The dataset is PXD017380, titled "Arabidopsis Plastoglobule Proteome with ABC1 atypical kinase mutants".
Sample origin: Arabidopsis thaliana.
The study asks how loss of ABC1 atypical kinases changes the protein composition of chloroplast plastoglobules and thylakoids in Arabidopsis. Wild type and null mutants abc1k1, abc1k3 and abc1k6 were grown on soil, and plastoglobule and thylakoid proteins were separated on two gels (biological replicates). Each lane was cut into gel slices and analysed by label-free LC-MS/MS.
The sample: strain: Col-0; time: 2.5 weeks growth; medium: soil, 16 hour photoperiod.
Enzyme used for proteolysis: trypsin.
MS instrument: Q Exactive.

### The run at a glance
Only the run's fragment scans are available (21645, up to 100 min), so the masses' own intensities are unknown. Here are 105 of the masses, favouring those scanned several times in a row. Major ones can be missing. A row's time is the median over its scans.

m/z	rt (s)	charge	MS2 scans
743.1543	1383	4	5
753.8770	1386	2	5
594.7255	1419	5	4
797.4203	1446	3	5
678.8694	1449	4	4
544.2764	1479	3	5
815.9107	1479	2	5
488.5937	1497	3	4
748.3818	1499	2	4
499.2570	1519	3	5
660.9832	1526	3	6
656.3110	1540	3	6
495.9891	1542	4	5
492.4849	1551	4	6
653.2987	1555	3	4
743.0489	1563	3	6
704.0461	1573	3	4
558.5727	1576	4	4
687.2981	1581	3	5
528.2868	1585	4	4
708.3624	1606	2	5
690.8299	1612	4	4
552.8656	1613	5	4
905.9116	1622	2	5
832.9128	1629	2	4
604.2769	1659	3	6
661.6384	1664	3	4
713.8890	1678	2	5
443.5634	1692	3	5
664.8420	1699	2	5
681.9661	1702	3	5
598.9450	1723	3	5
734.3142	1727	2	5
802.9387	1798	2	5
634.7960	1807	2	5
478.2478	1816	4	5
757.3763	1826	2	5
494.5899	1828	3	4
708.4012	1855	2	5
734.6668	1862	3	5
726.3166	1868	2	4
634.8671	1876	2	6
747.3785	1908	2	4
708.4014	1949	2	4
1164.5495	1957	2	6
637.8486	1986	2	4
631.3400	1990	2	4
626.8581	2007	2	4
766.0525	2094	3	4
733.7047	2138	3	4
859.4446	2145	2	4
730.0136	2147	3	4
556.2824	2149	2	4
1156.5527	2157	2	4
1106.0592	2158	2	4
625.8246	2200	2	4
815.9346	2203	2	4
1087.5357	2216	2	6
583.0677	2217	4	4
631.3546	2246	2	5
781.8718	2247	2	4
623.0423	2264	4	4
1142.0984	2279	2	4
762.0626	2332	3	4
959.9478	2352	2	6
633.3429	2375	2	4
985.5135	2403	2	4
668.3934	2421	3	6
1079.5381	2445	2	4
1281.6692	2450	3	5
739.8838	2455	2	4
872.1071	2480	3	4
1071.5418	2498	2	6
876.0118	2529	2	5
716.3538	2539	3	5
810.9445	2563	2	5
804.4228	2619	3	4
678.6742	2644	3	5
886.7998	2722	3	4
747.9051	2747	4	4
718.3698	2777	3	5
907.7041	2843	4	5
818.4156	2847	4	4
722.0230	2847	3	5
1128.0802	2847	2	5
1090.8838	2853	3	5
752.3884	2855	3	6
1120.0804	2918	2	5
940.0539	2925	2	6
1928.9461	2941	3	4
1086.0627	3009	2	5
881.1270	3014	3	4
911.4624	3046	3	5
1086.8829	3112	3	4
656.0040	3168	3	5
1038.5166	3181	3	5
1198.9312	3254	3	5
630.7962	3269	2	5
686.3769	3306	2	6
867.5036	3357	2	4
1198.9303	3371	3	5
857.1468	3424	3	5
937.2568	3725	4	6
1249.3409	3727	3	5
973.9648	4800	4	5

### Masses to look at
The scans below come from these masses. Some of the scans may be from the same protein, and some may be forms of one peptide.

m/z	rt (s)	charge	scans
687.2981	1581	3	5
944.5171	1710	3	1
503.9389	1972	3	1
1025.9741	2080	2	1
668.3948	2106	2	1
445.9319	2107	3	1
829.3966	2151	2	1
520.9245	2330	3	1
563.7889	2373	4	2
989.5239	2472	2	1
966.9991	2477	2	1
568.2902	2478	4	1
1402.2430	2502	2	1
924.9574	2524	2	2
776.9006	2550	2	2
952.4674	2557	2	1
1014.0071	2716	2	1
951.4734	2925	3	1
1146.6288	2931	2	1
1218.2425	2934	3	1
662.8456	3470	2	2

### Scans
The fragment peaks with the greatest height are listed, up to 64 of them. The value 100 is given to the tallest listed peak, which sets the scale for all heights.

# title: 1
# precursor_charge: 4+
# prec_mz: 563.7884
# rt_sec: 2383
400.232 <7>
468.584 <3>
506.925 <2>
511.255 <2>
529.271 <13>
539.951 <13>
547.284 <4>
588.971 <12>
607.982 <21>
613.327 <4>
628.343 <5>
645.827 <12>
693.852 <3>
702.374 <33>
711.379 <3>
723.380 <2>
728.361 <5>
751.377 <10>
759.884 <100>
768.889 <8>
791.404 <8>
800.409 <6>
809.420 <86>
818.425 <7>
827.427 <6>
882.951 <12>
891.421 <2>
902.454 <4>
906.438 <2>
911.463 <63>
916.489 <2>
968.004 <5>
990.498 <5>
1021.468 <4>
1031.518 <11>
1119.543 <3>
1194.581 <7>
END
Best match: ESTLGFVDLLRDDYVEKD(-h2o)R (prob. 85%)
Protein: Ribulose bisphosphate carboxylase large chain (rbcL, O03042)
Explained peaks:
mz,ion
400.232,y(3)
529.271,y(4)
628.343,y(5)
791.404,y(6)
906.438,y(7)
1021.468,y(8)
645.827,y(10)²⁺
702.374,y(11)²⁺
468.584,y(11)³⁺
759.884,y(12)²⁺
506.925,y(12)³⁺
809.420,y(13)²⁺
539.951,y(13)³⁺
882.951,y(14)²⁺
588.971,y(14)³⁺
911.463,y(15)²⁺
607.982,y(15)³⁺
968.004,y(16)²⁺
511.255,y(4)-H2O
693.852,y(11)-NH3²⁺
751.377,y(12)-NH3²⁺
800.409,y(13)-H2O²⁺
902.454,y(15)-H2O²⁺

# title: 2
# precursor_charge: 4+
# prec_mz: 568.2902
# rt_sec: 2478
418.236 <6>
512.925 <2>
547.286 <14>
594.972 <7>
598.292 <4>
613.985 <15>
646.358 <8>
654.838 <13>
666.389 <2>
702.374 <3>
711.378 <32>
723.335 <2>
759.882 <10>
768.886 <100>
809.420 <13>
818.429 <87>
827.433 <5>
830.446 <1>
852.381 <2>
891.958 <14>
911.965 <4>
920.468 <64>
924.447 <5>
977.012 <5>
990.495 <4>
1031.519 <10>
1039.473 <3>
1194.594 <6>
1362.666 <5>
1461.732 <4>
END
Against scan 1, the neutral mass is about 18.01 Da heavier. Shifted by that mass: that scan's y(3) to 418.236, y(4) to 547.286, y(5) to 646.358, y(6) to 809.420, y(7) to 924.447.
Best match: ESTLGFVDLLRDDYVEKDR (prob. 99%)
Protein: Ribulose bisphosphate carboxylase large chain (rbcL, O03042)
Explained peaks:
mz,ion
418.236,y(3)
547.286,y(4)
646.358,y(5)
809.420,y(6)
924.447,y(7)
1039.473,y(8)
598.292,y(9)²⁺
654.838,y(10)²⁺
711.378,y(11)²⁺
768.886,y(12)²⁺
512.925,y(12)³⁺
818.429,y(13)²⁺
891.958,y(14)²⁺
594.972,y(14)³⁺
920.468,y(15)²⁺
613.985,y(15)³⁺
977.012,y(16)²⁺
1461.732,b(13)
702.374,y(11)-H2O²⁺
759.882,y(12)-H2O²⁺
911.965,y(15)-NH3²⁺

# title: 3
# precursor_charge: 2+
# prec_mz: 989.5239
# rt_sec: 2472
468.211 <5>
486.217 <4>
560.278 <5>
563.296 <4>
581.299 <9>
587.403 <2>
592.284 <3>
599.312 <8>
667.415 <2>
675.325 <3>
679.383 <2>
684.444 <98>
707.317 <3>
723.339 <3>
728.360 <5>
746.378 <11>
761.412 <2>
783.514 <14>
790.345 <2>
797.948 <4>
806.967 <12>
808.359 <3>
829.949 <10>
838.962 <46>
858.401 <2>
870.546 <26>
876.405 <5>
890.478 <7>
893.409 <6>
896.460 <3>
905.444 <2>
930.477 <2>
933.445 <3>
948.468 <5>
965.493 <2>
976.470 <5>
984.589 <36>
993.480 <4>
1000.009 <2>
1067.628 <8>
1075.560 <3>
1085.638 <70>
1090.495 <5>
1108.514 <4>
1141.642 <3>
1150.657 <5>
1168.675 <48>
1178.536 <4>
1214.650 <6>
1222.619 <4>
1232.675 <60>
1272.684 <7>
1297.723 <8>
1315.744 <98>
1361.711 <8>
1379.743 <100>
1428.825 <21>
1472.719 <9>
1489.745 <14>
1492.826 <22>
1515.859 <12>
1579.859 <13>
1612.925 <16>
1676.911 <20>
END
Best match: SVDPSLFM(ox)TNSVPSLLVR (prob. 99%)
Protein: Magnesium transporter MRS2-11, chloroplastic (MRS2-11, Q058N4)
Explained peaks:
mz,ion
684.444,y(6)
783.514,y(7)
870.546,y(8)
984.589,y(9)
1085.638,y(10)
1232.675,y(11)
1379.743,y(12)
1492.826,y(13)
1579.859,y(14)
1676.911,y(15)
838.962,y(15)²⁺
486.217,b(5)
599.312,b(6)
746.378,b(7)
893.409,b(8)
1108.514,b(10)
667.415,y(6)-NH3
1067.628,y(10)-H2O
1168.675,y(11)-CH4SO
1315.744,y(12)-CH4SO
1428.825,y(13)-CH4SO
1515.859,y(14)-CH4SO
1612.925,y(15)-CH4SO
829.949,y(15)-H2O²⁺
468.211,b(5)-H2O
581.299,b(6)-H2O
728.360,b(7)-H2O
1090.495,b(10)-H2O
592.284,int(PSLFM(ox))

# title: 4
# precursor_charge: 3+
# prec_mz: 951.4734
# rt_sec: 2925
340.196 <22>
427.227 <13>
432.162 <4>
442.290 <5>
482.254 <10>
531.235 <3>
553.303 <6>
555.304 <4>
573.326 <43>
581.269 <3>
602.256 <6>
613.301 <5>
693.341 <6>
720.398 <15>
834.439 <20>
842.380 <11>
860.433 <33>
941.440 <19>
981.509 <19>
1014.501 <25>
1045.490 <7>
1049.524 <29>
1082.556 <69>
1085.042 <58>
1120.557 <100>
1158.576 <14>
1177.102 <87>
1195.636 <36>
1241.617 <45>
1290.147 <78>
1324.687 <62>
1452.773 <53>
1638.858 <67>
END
Best match: WSPELAAAC(cam)EVWKEITFNFPTIDK (prob. 99%)
Protein: Ribulose bisphosphate carboxylase large chain (rbcL, O03042)
Explained peaks:
mz,ion
573.326,y(5)
720.398,y(6)
834.439,y(7)
981.509,y(8)
1082.556,y(9)
1195.636,y(10)
1324.687,y(11)
1452.773,y(12)
1638.858,y(13)
1049.524,y(17)²⁺
1085.042,y(18)²⁺
1120.557,y(19)²⁺
1177.102,y(20)²⁺
1241.617,y(21)²⁺
1290.147,y(22)²⁺
860.433,y(22)³⁺
613.301,b(5)
482.254,y(8)-H2O²⁺
553.303,int(PELAAA)

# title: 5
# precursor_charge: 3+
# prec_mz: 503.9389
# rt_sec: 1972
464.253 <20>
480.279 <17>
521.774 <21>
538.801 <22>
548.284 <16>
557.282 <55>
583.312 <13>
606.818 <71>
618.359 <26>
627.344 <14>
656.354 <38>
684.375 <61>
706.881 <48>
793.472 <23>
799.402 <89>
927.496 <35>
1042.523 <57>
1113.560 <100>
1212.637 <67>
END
Best match: PTVVADKDGFFSVK (prob. 99%)
Protein: Dihydrolipoyllysine-residue acetyltransferase component 4 of pyruvate dehydrogenase complex, chloroplastic (LTA2, Q9SQI8)
Explained peaks:
mz,ion
480.279,y(4)
627.344,y(5)
684.375,y(6)
799.402,y(7)
927.496,y(8)
464.253,y(8)²⁺
1042.523,y(9)
1113.560,y(10)
557.282,y(10)²⁺
1212.637,y(11)
606.818,y(11)²⁺
656.354,y(12)²⁺
706.881,y(13)²⁺
583.312,b(6)
548.284,y(10)-H2O²⁺

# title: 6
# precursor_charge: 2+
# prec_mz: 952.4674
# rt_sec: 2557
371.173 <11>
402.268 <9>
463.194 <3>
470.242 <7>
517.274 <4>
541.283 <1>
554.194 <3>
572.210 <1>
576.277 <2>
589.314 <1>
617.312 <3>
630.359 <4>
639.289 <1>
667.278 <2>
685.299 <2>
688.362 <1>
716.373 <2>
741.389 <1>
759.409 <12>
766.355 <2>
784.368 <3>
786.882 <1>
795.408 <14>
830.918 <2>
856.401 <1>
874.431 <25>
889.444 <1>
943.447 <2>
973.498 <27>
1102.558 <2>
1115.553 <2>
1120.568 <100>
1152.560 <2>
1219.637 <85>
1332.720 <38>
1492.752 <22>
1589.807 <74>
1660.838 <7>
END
Best match: ENAPC(cam)IVFVDEIDAVGR (prob. 99%)
Protein: ATP-dependent zinc metalloprotease FTSH 2, chloroplastic (FTSH2, O80860) (or a close relative)
Explained peaks:
mz,ion
517.274,y(5)
630.359,y(6)
759.409,y(7)
874.431,y(8)
973.498,y(9)
1120.568,y(10)
1219.637,y(11)
1332.720,y(12)
1492.752,y(13)
1589.807,y(14)
795.408,y(14)²⁺
1660.838,y(15)
830.918,y(15)²⁺
572.210,b(5)
685.299,b(6)
784.368,b(7)
741.389,y(7)-H2O
1102.558,y(10)-H2O
766.355,b(7)-H2O
371.173,int(PC(cam)I)
470.242,int(PC(cam)IV)
617.312,int(PC(cam)IVF)

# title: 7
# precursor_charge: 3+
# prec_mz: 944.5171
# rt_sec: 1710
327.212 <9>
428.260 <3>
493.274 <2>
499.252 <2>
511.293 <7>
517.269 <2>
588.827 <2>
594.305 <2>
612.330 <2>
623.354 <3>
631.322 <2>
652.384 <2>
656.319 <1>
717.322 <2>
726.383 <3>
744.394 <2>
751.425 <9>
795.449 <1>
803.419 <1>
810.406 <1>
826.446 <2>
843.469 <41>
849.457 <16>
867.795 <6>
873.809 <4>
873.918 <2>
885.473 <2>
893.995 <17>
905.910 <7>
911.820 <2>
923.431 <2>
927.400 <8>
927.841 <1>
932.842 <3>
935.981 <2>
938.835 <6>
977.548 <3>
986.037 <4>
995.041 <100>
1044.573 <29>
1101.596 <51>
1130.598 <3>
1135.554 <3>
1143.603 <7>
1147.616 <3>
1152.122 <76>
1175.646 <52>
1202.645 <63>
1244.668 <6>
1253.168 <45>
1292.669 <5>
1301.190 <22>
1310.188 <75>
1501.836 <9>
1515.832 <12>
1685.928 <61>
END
Best match: VLNTTTNVTTTPSPTKPTKPETFISR (prob. 99%)
Protein: Acetolactate synthase, chloroplastic (ALS, P17597)
Explained peaks:
mz,ion
623.354,y(5)
849.457,y(7)
977.548,y(8)
1175.646,y(10)
1501.836,y(13)
751.425,y(13)²⁺
1685.928,y(15)
893.995,y(16)²⁺
995.041,y(18)²⁺
1044.573,y(19)²⁺
1101.596,y(20)²⁺
1152.122,y(21)²⁺
1202.645,y(22)²⁺
1253.168,y(23)²⁺
1310.188,y(24)²⁺
744.394,b(7)
843.469,b(8)
885.473,y(16)-NH3²⁺
986.037,y(18)-H2O²⁺
1143.603,y(21)-NH3²⁺
1244.668,y(23)-NH3²⁺
1301.190,y(24)-H2O²⁺
511.293,b(5)-H2O
612.330,b(6)-H2O
726.383,b(7)-H2O
938.835,precursor-NH3³⁺

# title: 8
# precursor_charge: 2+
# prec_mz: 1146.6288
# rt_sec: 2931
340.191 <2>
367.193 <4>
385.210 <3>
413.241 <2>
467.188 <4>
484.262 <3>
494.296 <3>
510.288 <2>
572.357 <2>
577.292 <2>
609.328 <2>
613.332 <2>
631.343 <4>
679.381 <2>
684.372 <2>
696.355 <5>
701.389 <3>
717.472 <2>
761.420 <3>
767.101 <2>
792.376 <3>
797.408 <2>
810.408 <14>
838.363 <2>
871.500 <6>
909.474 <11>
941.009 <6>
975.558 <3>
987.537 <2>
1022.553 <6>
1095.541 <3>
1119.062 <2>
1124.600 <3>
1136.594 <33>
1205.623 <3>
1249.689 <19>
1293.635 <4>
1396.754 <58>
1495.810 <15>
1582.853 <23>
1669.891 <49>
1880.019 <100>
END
Best match: GIIEPISSVFINLVNSDYIAK (prob. 99%)
Protein: D-3-phosphoglycerate dehydrogenase 3, chloroplastic (PGDH3, Q9LT69)
Explained peaks:
mz,ion
494.296,y(4)
609.328,y(5)
696.355,y(6)
810.408,y(7)
909.474,y(8)
1022.553,y(9)
1136.594,y(10)
1249.689,y(11)
1396.754,y(12)
1495.810,y(13)
1582.853,y(14)
1669.891,y(15)
1880.019,y(17)
413.241,b(4)
510.288,b(5)
792.376,y(7)-H2O
385.210,int(PISS)
631.343,int(PISSVF)

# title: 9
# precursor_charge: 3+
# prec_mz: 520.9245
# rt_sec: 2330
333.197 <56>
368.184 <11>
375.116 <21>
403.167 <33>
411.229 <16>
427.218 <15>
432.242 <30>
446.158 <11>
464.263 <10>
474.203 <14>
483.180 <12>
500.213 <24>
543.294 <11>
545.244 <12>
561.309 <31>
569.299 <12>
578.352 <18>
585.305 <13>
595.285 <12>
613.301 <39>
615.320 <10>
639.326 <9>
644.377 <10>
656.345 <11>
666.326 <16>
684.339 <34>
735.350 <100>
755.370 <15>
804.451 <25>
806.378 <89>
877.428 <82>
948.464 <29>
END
Best match: WSPELAAAC(pam)EVWK (prob. 90%)
Protein: Ribulose bisphosphate carboxylase large chain (rbcL, O03042)
Explained peaks:
mz,ion
333.197,y(2)
561.309,y(4)
735.350,y(5)
368.184,y(5)²⁺
806.378,y(6)
877.428,y(7)
948.464,y(8)
500.213,b(4)
613.301,b(5)
684.339,b(6)
755.370,b(7)
543.294,y(4)-H2O
595.285,b(5)-H2O
666.326,b(6)-H2O
585.305,a(5)
656.345,a(6)
403.167,int(C(pam)EV)
427.218,int(SPEL)
474.203,int(AC(pam)EV)

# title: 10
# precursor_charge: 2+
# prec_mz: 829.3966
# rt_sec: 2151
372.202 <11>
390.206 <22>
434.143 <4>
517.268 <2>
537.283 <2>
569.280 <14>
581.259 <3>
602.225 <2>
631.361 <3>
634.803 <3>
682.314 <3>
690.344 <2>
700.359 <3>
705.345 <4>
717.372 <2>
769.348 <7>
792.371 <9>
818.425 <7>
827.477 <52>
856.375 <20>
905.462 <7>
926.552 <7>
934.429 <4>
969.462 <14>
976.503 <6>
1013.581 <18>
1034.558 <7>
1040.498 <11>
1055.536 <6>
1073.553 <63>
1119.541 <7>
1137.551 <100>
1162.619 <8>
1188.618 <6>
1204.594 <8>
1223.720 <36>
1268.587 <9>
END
Best match: EIFMPALSSTM(ox)TEGK (prob. 99%)
Protein: Dihydrolipoyllysine-residue acetyltransferase component 4 of pyruvate dehydrogenase complex, chloroplastic (LTA2, Q9SQI8) (or a close relative)
Explained peaks:
mz,ion
581.259,y(5)
682.314,y(6)
769.348,y(7)
856.375,y(8)
969.462,y(9)
1040.498,y(10)
1137.551,y(11)
569.280,y(11)²⁺
1268.587,y(12)
634.803,y(12)²⁺
390.206,b(3)
976.503,b(9)
517.268,y(5)-CH4SO
705.345,y(7)-CH4SO
905.462,y(9)-CH4SO
1073.553,y(11)-CH4SO
1119.541,y(11)-H2O
537.283,y(11)-CH4SO²⁺
1204.594,y(12)-CH4SO

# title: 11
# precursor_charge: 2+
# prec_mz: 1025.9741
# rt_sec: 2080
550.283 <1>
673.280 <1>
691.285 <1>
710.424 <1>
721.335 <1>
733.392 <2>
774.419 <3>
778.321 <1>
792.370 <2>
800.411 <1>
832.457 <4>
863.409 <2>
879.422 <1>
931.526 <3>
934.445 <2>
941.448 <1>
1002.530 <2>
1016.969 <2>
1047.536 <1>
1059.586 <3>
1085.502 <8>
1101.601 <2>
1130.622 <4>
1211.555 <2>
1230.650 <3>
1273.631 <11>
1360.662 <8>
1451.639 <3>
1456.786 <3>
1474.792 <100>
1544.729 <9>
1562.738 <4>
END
Best match: EAC(cam)KW(ox)SPELAAAC(cam)EVWK (prob. 90%)
Protein: Ribulose bisphosphate carboxylase large chain (rbcL, O03042)
Explained peaks:
mz,ion
721.335,y(5)
792.370,y(6)
863.409,y(7)
934.445,y(8)
1047.536,y(9)
1273.631,y(11)
1360.662,y(12)
1562.738,y(13)
691.285,b(5)
778.321,b(6)
1544.729,y(13)-H2O
673.280,b(5)-H2O
1016.969,precursor-H2O²⁺

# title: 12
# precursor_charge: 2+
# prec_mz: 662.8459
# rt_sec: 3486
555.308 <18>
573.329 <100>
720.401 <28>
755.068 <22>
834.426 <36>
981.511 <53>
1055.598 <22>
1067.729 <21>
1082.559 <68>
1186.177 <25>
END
Relative to scan 4, this peptide measures about 1527.72 Da lighter. The peaks in common include that scan's y(5), y(6), y(8) and y(9).
Best match: EITFNFPTIDK (prob. 99%)
Protein: Ribulose bisphosphate carboxylase large chain (rbcL, O03042)
Explained peaks:
mz,ion
573.329,y(5)
720.401,y(6)
981.511,y(8)
1082.559,y(9)

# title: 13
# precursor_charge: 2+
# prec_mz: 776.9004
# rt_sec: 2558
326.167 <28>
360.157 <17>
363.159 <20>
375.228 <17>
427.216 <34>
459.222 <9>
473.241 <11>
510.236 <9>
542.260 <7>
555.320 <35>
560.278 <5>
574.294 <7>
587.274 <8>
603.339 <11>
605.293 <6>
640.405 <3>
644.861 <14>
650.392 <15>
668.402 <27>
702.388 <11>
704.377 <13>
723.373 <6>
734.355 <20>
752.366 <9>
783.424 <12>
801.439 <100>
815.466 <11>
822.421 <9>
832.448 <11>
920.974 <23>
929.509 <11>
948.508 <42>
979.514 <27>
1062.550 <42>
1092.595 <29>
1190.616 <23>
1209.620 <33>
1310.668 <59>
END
Compared with scan 12, the neutral mass is about 228.11 Da heavier. Shifted by that mass: scan 12's y(5) to 801.439 (y(7) here), y(6) to 948.508 (y(8) here), y(8) to 1209.620 (y(10) here), y(9) to 1310.668 (y(11) here).
Best match: EITFNFPTIDKLD (prob. 99%)
Protein: Ribulose bisphosphate carboxylase large chain (rbcL, O03042)
Explained peaks:
mz,ion
375.228,y(3)
603.339,y(5)
801.439,y(7)
948.508,y(8)
1062.550,y(9)
1209.620,y(10)
1310.668,y(11)
605.293,b(5)
752.366,b(6)
783.424,y(7)-H2O
473.241,b(4)-H2O
734.355,b(6)-H2O
510.236,int(TFNF)
555.320,int(PTIDK)
668.402,int(PTIDKL)

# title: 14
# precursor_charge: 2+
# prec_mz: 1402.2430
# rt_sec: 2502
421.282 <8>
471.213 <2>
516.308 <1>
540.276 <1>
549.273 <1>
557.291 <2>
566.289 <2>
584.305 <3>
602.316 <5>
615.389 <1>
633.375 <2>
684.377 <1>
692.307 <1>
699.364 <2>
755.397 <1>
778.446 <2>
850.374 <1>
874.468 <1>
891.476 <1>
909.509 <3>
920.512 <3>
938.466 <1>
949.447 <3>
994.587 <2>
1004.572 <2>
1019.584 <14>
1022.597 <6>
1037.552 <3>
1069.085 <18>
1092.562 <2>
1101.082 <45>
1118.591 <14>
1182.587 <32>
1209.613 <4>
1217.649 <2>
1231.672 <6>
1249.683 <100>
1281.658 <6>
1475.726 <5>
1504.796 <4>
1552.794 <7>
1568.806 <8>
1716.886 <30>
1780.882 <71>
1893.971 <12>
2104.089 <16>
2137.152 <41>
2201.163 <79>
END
Best match: ATTTNLPPLLPDSSIVPFTAM(ox)QSAVSK selected as M+1 (prob. 90%)
Protein: Dihydrolipoyllysine-residue acetyltransferase component 4 of pyruvate dehydrogenase complex, chloroplastic (LTA2, Q9SQI8)
Explained peaks:
mz,ion
938.466,y(9)
1182.587,y(11)
1281.658,y(12)
1568.806,y(15)
1780.882,y(17)
1893.971,y(18)
2104.089,y(20)
2201.163,y(21)
1101.082,y(21)²⁺
602.316,b(6)
699.364,b(7)
909.509,b(9)
1022.597,b(10)
874.468,y(9)-CH4SO
1118.591,y(11)-CH4SO
1716.886,y(17)-CH4SO
2137.152,y(21)-CH4SO
1069.085,y(21)-CH4SO²⁺
1092.562,y(21)-NH3²⁺
584.305,b(6)-H2O
1004.572,b(10)-H2O
1217.649,b(12)-NH3
1504.796,b(15)-NH3
421.282,int(LPPL)
692.307,int(PFTAM(ox)Q)

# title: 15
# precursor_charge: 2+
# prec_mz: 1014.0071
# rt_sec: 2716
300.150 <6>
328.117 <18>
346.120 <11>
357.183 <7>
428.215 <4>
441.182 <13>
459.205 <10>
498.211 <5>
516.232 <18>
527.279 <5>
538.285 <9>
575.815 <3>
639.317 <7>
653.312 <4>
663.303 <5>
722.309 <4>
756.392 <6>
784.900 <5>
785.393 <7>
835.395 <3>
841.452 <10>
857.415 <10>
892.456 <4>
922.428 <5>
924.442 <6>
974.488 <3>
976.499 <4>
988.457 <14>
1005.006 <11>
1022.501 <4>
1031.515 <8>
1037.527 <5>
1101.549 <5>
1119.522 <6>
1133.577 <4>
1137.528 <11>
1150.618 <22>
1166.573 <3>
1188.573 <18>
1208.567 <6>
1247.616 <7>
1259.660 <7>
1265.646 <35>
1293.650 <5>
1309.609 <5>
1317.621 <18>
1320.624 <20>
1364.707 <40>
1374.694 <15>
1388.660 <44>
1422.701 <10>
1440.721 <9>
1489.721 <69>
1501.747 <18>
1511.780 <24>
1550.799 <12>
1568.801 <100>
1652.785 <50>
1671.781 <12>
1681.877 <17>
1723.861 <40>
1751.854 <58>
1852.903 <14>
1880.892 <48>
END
Best match: (fo)-ESTLGFVDLLRDDYVEK (prob. 55%); ES(fo)TLGFVDLLRDDYVEK (prob. 20%); EST(fo)LGFVDLLRDDYVEK (prob. 10%)
Too few site-determining ions to place the modification firmly.
Protein: Ribulose bisphosphate carboxylase large chain (rbcL, O03042)
Explained peaks (top candidate):
mz,ion
538.285,y(4)
653.312,y(5)
924.442,y(7)
1037.527,y(8)
1150.618,y(9)
575.815,y(9)²⁺
1265.646,y(10)
1364.707,y(11)
1511.780,y(12)
756.392,y(12)²⁺
1568.801,y(13)
784.900,y(13)²⁺
1681.877,y(14)
841.452,y(14)²⁺
346.120,b(3)
459.205,b(4)
516.232,b(5)
663.303,b(6)
1259.660,b(11)
1374.694,b(12)
1489.721,b(13)
1652.785,b(14)
1751.854,b(15)
1880.892,b(16)
1133.577,y(9)-NH3
1247.616,y(10)-H2O
1550.799,y(13)-H2O
1852.903,y(16)-NH3
328.117,b(3)-H2O
498.211,b(5)-H2O
1723.861,a(15)
1005.006,precursor-H2O²⁺

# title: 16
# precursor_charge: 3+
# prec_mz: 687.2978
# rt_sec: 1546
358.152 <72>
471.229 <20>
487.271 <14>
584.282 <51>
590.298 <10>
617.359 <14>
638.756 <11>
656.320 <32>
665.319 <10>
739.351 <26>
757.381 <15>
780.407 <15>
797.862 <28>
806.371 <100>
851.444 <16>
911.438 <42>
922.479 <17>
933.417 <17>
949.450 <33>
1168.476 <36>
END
Best match: unidentified

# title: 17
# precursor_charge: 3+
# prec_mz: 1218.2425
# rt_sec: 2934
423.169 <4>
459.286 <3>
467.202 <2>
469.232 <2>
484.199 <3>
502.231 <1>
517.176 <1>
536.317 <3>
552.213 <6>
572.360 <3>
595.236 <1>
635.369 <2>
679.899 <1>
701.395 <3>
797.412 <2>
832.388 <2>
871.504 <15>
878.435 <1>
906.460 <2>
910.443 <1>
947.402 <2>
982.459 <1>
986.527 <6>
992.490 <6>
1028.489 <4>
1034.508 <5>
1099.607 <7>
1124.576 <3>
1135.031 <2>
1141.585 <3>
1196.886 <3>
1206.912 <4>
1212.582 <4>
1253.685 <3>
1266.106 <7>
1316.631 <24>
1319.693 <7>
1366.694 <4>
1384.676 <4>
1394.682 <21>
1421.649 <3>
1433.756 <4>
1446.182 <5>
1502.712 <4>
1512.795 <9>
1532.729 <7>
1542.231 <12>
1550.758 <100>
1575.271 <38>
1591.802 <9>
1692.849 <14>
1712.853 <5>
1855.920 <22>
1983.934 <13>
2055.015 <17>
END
Best match: FQM(ox)EPNTGVTFDDVAGVDEAKQDFMEVVEFLK selected as M+1 (prob. 90%)
Protein: ATP-dependent zinc metalloprotease FTSH 2, chloroplastic (FTSH2, O80860) (or a close relative)
Explained peaks:
mz,ion
536.317,y(4)
635.369,y(5)
1141.585,y(9)
1384.676,y(11)
1512.795,y(12)
1712.853,y(14)
1983.934,y(17)
992.490,y(17)²⁺
2055.015,y(18)
1266.106,y(22)²⁺
1316.631,y(23)²⁺
1394.682,y(25)²⁺
1550.758,y(28)²⁺
423.169,b(3)
552.213,b(4)
1124.576,y(9)-NH3
1366.694,y(11)-H2O
1542.231,y(28)-NH3²⁺

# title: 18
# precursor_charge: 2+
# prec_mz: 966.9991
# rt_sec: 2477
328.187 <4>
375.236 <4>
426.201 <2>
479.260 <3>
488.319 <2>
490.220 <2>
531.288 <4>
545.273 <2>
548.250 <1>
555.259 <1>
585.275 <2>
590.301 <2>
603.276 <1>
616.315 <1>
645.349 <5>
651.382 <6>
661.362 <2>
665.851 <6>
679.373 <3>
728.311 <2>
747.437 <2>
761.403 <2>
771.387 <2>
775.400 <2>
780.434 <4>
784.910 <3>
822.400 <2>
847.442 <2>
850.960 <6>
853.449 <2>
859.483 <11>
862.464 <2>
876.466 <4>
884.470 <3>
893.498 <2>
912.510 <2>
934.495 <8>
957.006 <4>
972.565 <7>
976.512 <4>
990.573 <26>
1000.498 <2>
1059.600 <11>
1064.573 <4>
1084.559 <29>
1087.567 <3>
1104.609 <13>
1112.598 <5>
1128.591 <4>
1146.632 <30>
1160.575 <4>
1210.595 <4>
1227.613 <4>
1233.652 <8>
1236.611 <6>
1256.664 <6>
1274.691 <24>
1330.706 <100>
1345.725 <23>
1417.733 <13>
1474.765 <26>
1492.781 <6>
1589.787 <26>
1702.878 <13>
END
Best match: MVLDGSPENPIEYITVR (prob. 99%)
Protein: D-3-phosphoglycerate dehydrogenase 3, chloroplastic (PGDH3, Q9LT69)
Explained peaks:
mz,ion
375.236,y(3)
488.319,y(4)
651.382,y(5)
780.434,y(6)
893.498,y(7)
990.573,y(8)
1104.609,y(9)
1233.652,y(10)
1330.706,y(11)
665.851,y(11)²⁺
1417.733,y(12)
1474.765,y(13)
1589.787,y(14)
1702.878,y(15)
603.276,b(6)
876.466,y(7)-NH3
972.565,y(8)-H2O
1087.567,y(9)-NH3
585.275,b(6)-H2O
328.187,int(VLD)

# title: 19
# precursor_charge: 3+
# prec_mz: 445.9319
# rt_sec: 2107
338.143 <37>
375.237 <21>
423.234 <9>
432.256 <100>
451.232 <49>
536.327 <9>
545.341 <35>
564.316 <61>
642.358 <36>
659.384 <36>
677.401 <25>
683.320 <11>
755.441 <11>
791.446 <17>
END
Best match: EHAILLNLGSLR (prob. 99%)
Protein: Magnesium transporter MRS2-11, chloroplastic (MRS2-11, Q058N4)
Explained peaks:
mz,ion
375.237,y(3)
432.256,y(4)
545.341,y(5)
659.384,y(6)
338.143,b(3)
451.232,b(4)
564.316,b(5)
677.401,b(6)
791.446,b(7)
642.358,y(6)-NH3
755.441,y(7)-NH3
423.234,a(4)

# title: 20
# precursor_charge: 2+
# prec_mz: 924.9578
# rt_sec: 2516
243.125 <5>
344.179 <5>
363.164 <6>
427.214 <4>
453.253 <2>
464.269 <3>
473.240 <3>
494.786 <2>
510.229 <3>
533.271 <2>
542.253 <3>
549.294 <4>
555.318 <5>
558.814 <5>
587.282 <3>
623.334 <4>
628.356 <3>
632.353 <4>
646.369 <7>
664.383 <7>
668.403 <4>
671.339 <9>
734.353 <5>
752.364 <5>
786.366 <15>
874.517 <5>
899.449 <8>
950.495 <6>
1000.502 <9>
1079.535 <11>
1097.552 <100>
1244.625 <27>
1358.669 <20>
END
Compared with scan 13, the neutral mass is about 296.11 Da heavier. Shared peaks include that scan's b(6). Shifted by that mass: that scan's y(3) to 671.339 (y(6) here), y(5) to 899.449 (y(8) here), y(7) to 1097.552 (y(10) here), y(8) to 1244.625 (y(11) here), y(9) to 1358.669 (y(12) here).
Best match: EITFNFPTIDKLD(-h2o)GQE (prob. 60%); EITFNFPTIDKLDGQE(-h2o) (prob. 15%); EITFNFPTID(-h2o)KLDGQE (prob. 5%)
Too few site-determining ions to place the modification firmly.
Protein: Ribulose bisphosphate carboxylase large chain (rbcL, O03042)
Explained peaks (top candidate):
mz,ion
671.339,y(6)
786.366,y(7)
899.449,y(8)
1000.502,y(9)
1097.552,y(10)
1244.625,y(11)
1358.669,y(12)
344.179,b(3)
752.364,b(6)
1079.535,y(10)-H2O
473.240,b(4)-H2O
587.282,b(5)-H2O
734.353,b(6)-H2O
555.318,int(PTIDK)
668.403,int(PTIDKL)

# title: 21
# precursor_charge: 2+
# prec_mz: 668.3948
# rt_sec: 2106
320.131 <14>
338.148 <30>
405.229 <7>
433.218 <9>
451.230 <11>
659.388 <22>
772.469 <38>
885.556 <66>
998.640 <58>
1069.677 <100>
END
The same neutral mass as scan 19, in a different charge state and at about the same time. Recurring here: scan 19's b(3), b(4) and y(6).
Best match: EHAILLNLGSLR (prob. 90%)
Protein: Magnesium transporter MRS2-11, chloroplastic (MRS2-11, Q058N4)
Explained peaks:
mz,ion
659.388,y(6)
772.469,y(7)
885.556,y(8)
998.640,y(9)
1069.677,y(10)
338.148,b(3)
451.230,b(4)
433.218,b(4)-H2O

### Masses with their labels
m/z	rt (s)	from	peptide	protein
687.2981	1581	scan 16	no label	-
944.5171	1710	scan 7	VLNTTTNVTTTPSPTKPTKPETFISR	ALS
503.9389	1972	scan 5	PTVVADKDGFFSVK	LTA2
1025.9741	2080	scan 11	EAC(cam)KW(ox)SPELAAAC(cam)EVWK	rbcL
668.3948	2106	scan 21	EHAILLNLGSLR	MRS2-11
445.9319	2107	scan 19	EHAILLNLGSLR	MRS2-11
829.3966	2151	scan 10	EIFMPALSSTM(ox)TEGK	LTA2 (or a close relative)
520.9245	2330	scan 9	WSPELAAAC(pam)EVWK	rbcL
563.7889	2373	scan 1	ESTLGFVDLLRDDYVEKD(-h2o)R	rbcL
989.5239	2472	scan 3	SVDPSLFM(ox)TNSVPSLLVR	MRS2-11
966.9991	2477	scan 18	MVLDGSPENPIEYITVR	PGDH3
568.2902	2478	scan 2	ESTLGFVDLLRDDYVEKDR	rbcL
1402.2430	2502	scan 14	ATTTNLPPLLPDSSIVPFTAM(ox)QSAVSK selected as M+1	LTA2
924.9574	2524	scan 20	EITFNFPTIDKLD(-h2o)GQE (site uncertain)	rbcL
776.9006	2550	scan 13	EITFNFPTIDKLD	rbcL
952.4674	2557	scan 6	ENAPC(cam)IVFVDEIDAVGR	FTSH2 (or a close relative)
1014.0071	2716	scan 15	(fo)-ESTLGFVDLLRDDYVEK (site uncertain)	rbcL
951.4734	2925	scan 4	WSPELAAAC(cam)EVWKEITFNFPTIDK	rbcL
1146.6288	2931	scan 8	GIIEPISSVFINLVNSDYIAK	PGDH3
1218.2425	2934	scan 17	FQM(ox)EPNTGVTFDDVAGVDEAKQDFMEVVEFLK selected as M+1	FTSH2 (or a close relative)
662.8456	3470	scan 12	EITFNFPTIDK	rbcL

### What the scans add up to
- Scans 1, 2, 4, 9, 11, 12, 13, 15 and 20: 8 peptides of Ribulose bisphosphate carboxylase large chain (rbcL, O03042). These scans cover residues 340-358 and 447-479 of its 479 residues.
- Scans 3, 19 and 21: 2 peptides of Magnesium transporter MRS2-11, chloroplastic (MRS2-11, Q058N4). These scans cover residues 164-193 of its 459 residues.
- Scans 5, 10 and 14: 3 peptides of Dihydrolipoyllysine-residue acetyltransferase component 4 of pyruvate dehydrogenase complex, chloroplastic (LTA2, Q9SQI8). These scans cover residues 57-71, 247-273 and 429-442 of its 480 residues. 1 of the peptides could also come from a close relative.
- Scans 6 and 17: 2 peptides of ATP-dependent zinc metalloprotease FTSH 2, chloroplastic (FTSH2, O80860). These scans cover residues 216-247 and 317-333 of its 695 residues. Each could also come from a close relative.
- Scans 8 and 18: 2 peptides of D-3-phosphoglycerate dehydrogenase 3, chloroplastic (PGDH3, Q9LT69). These scans cover residues 422-442 and 453-469 of its 588 residues.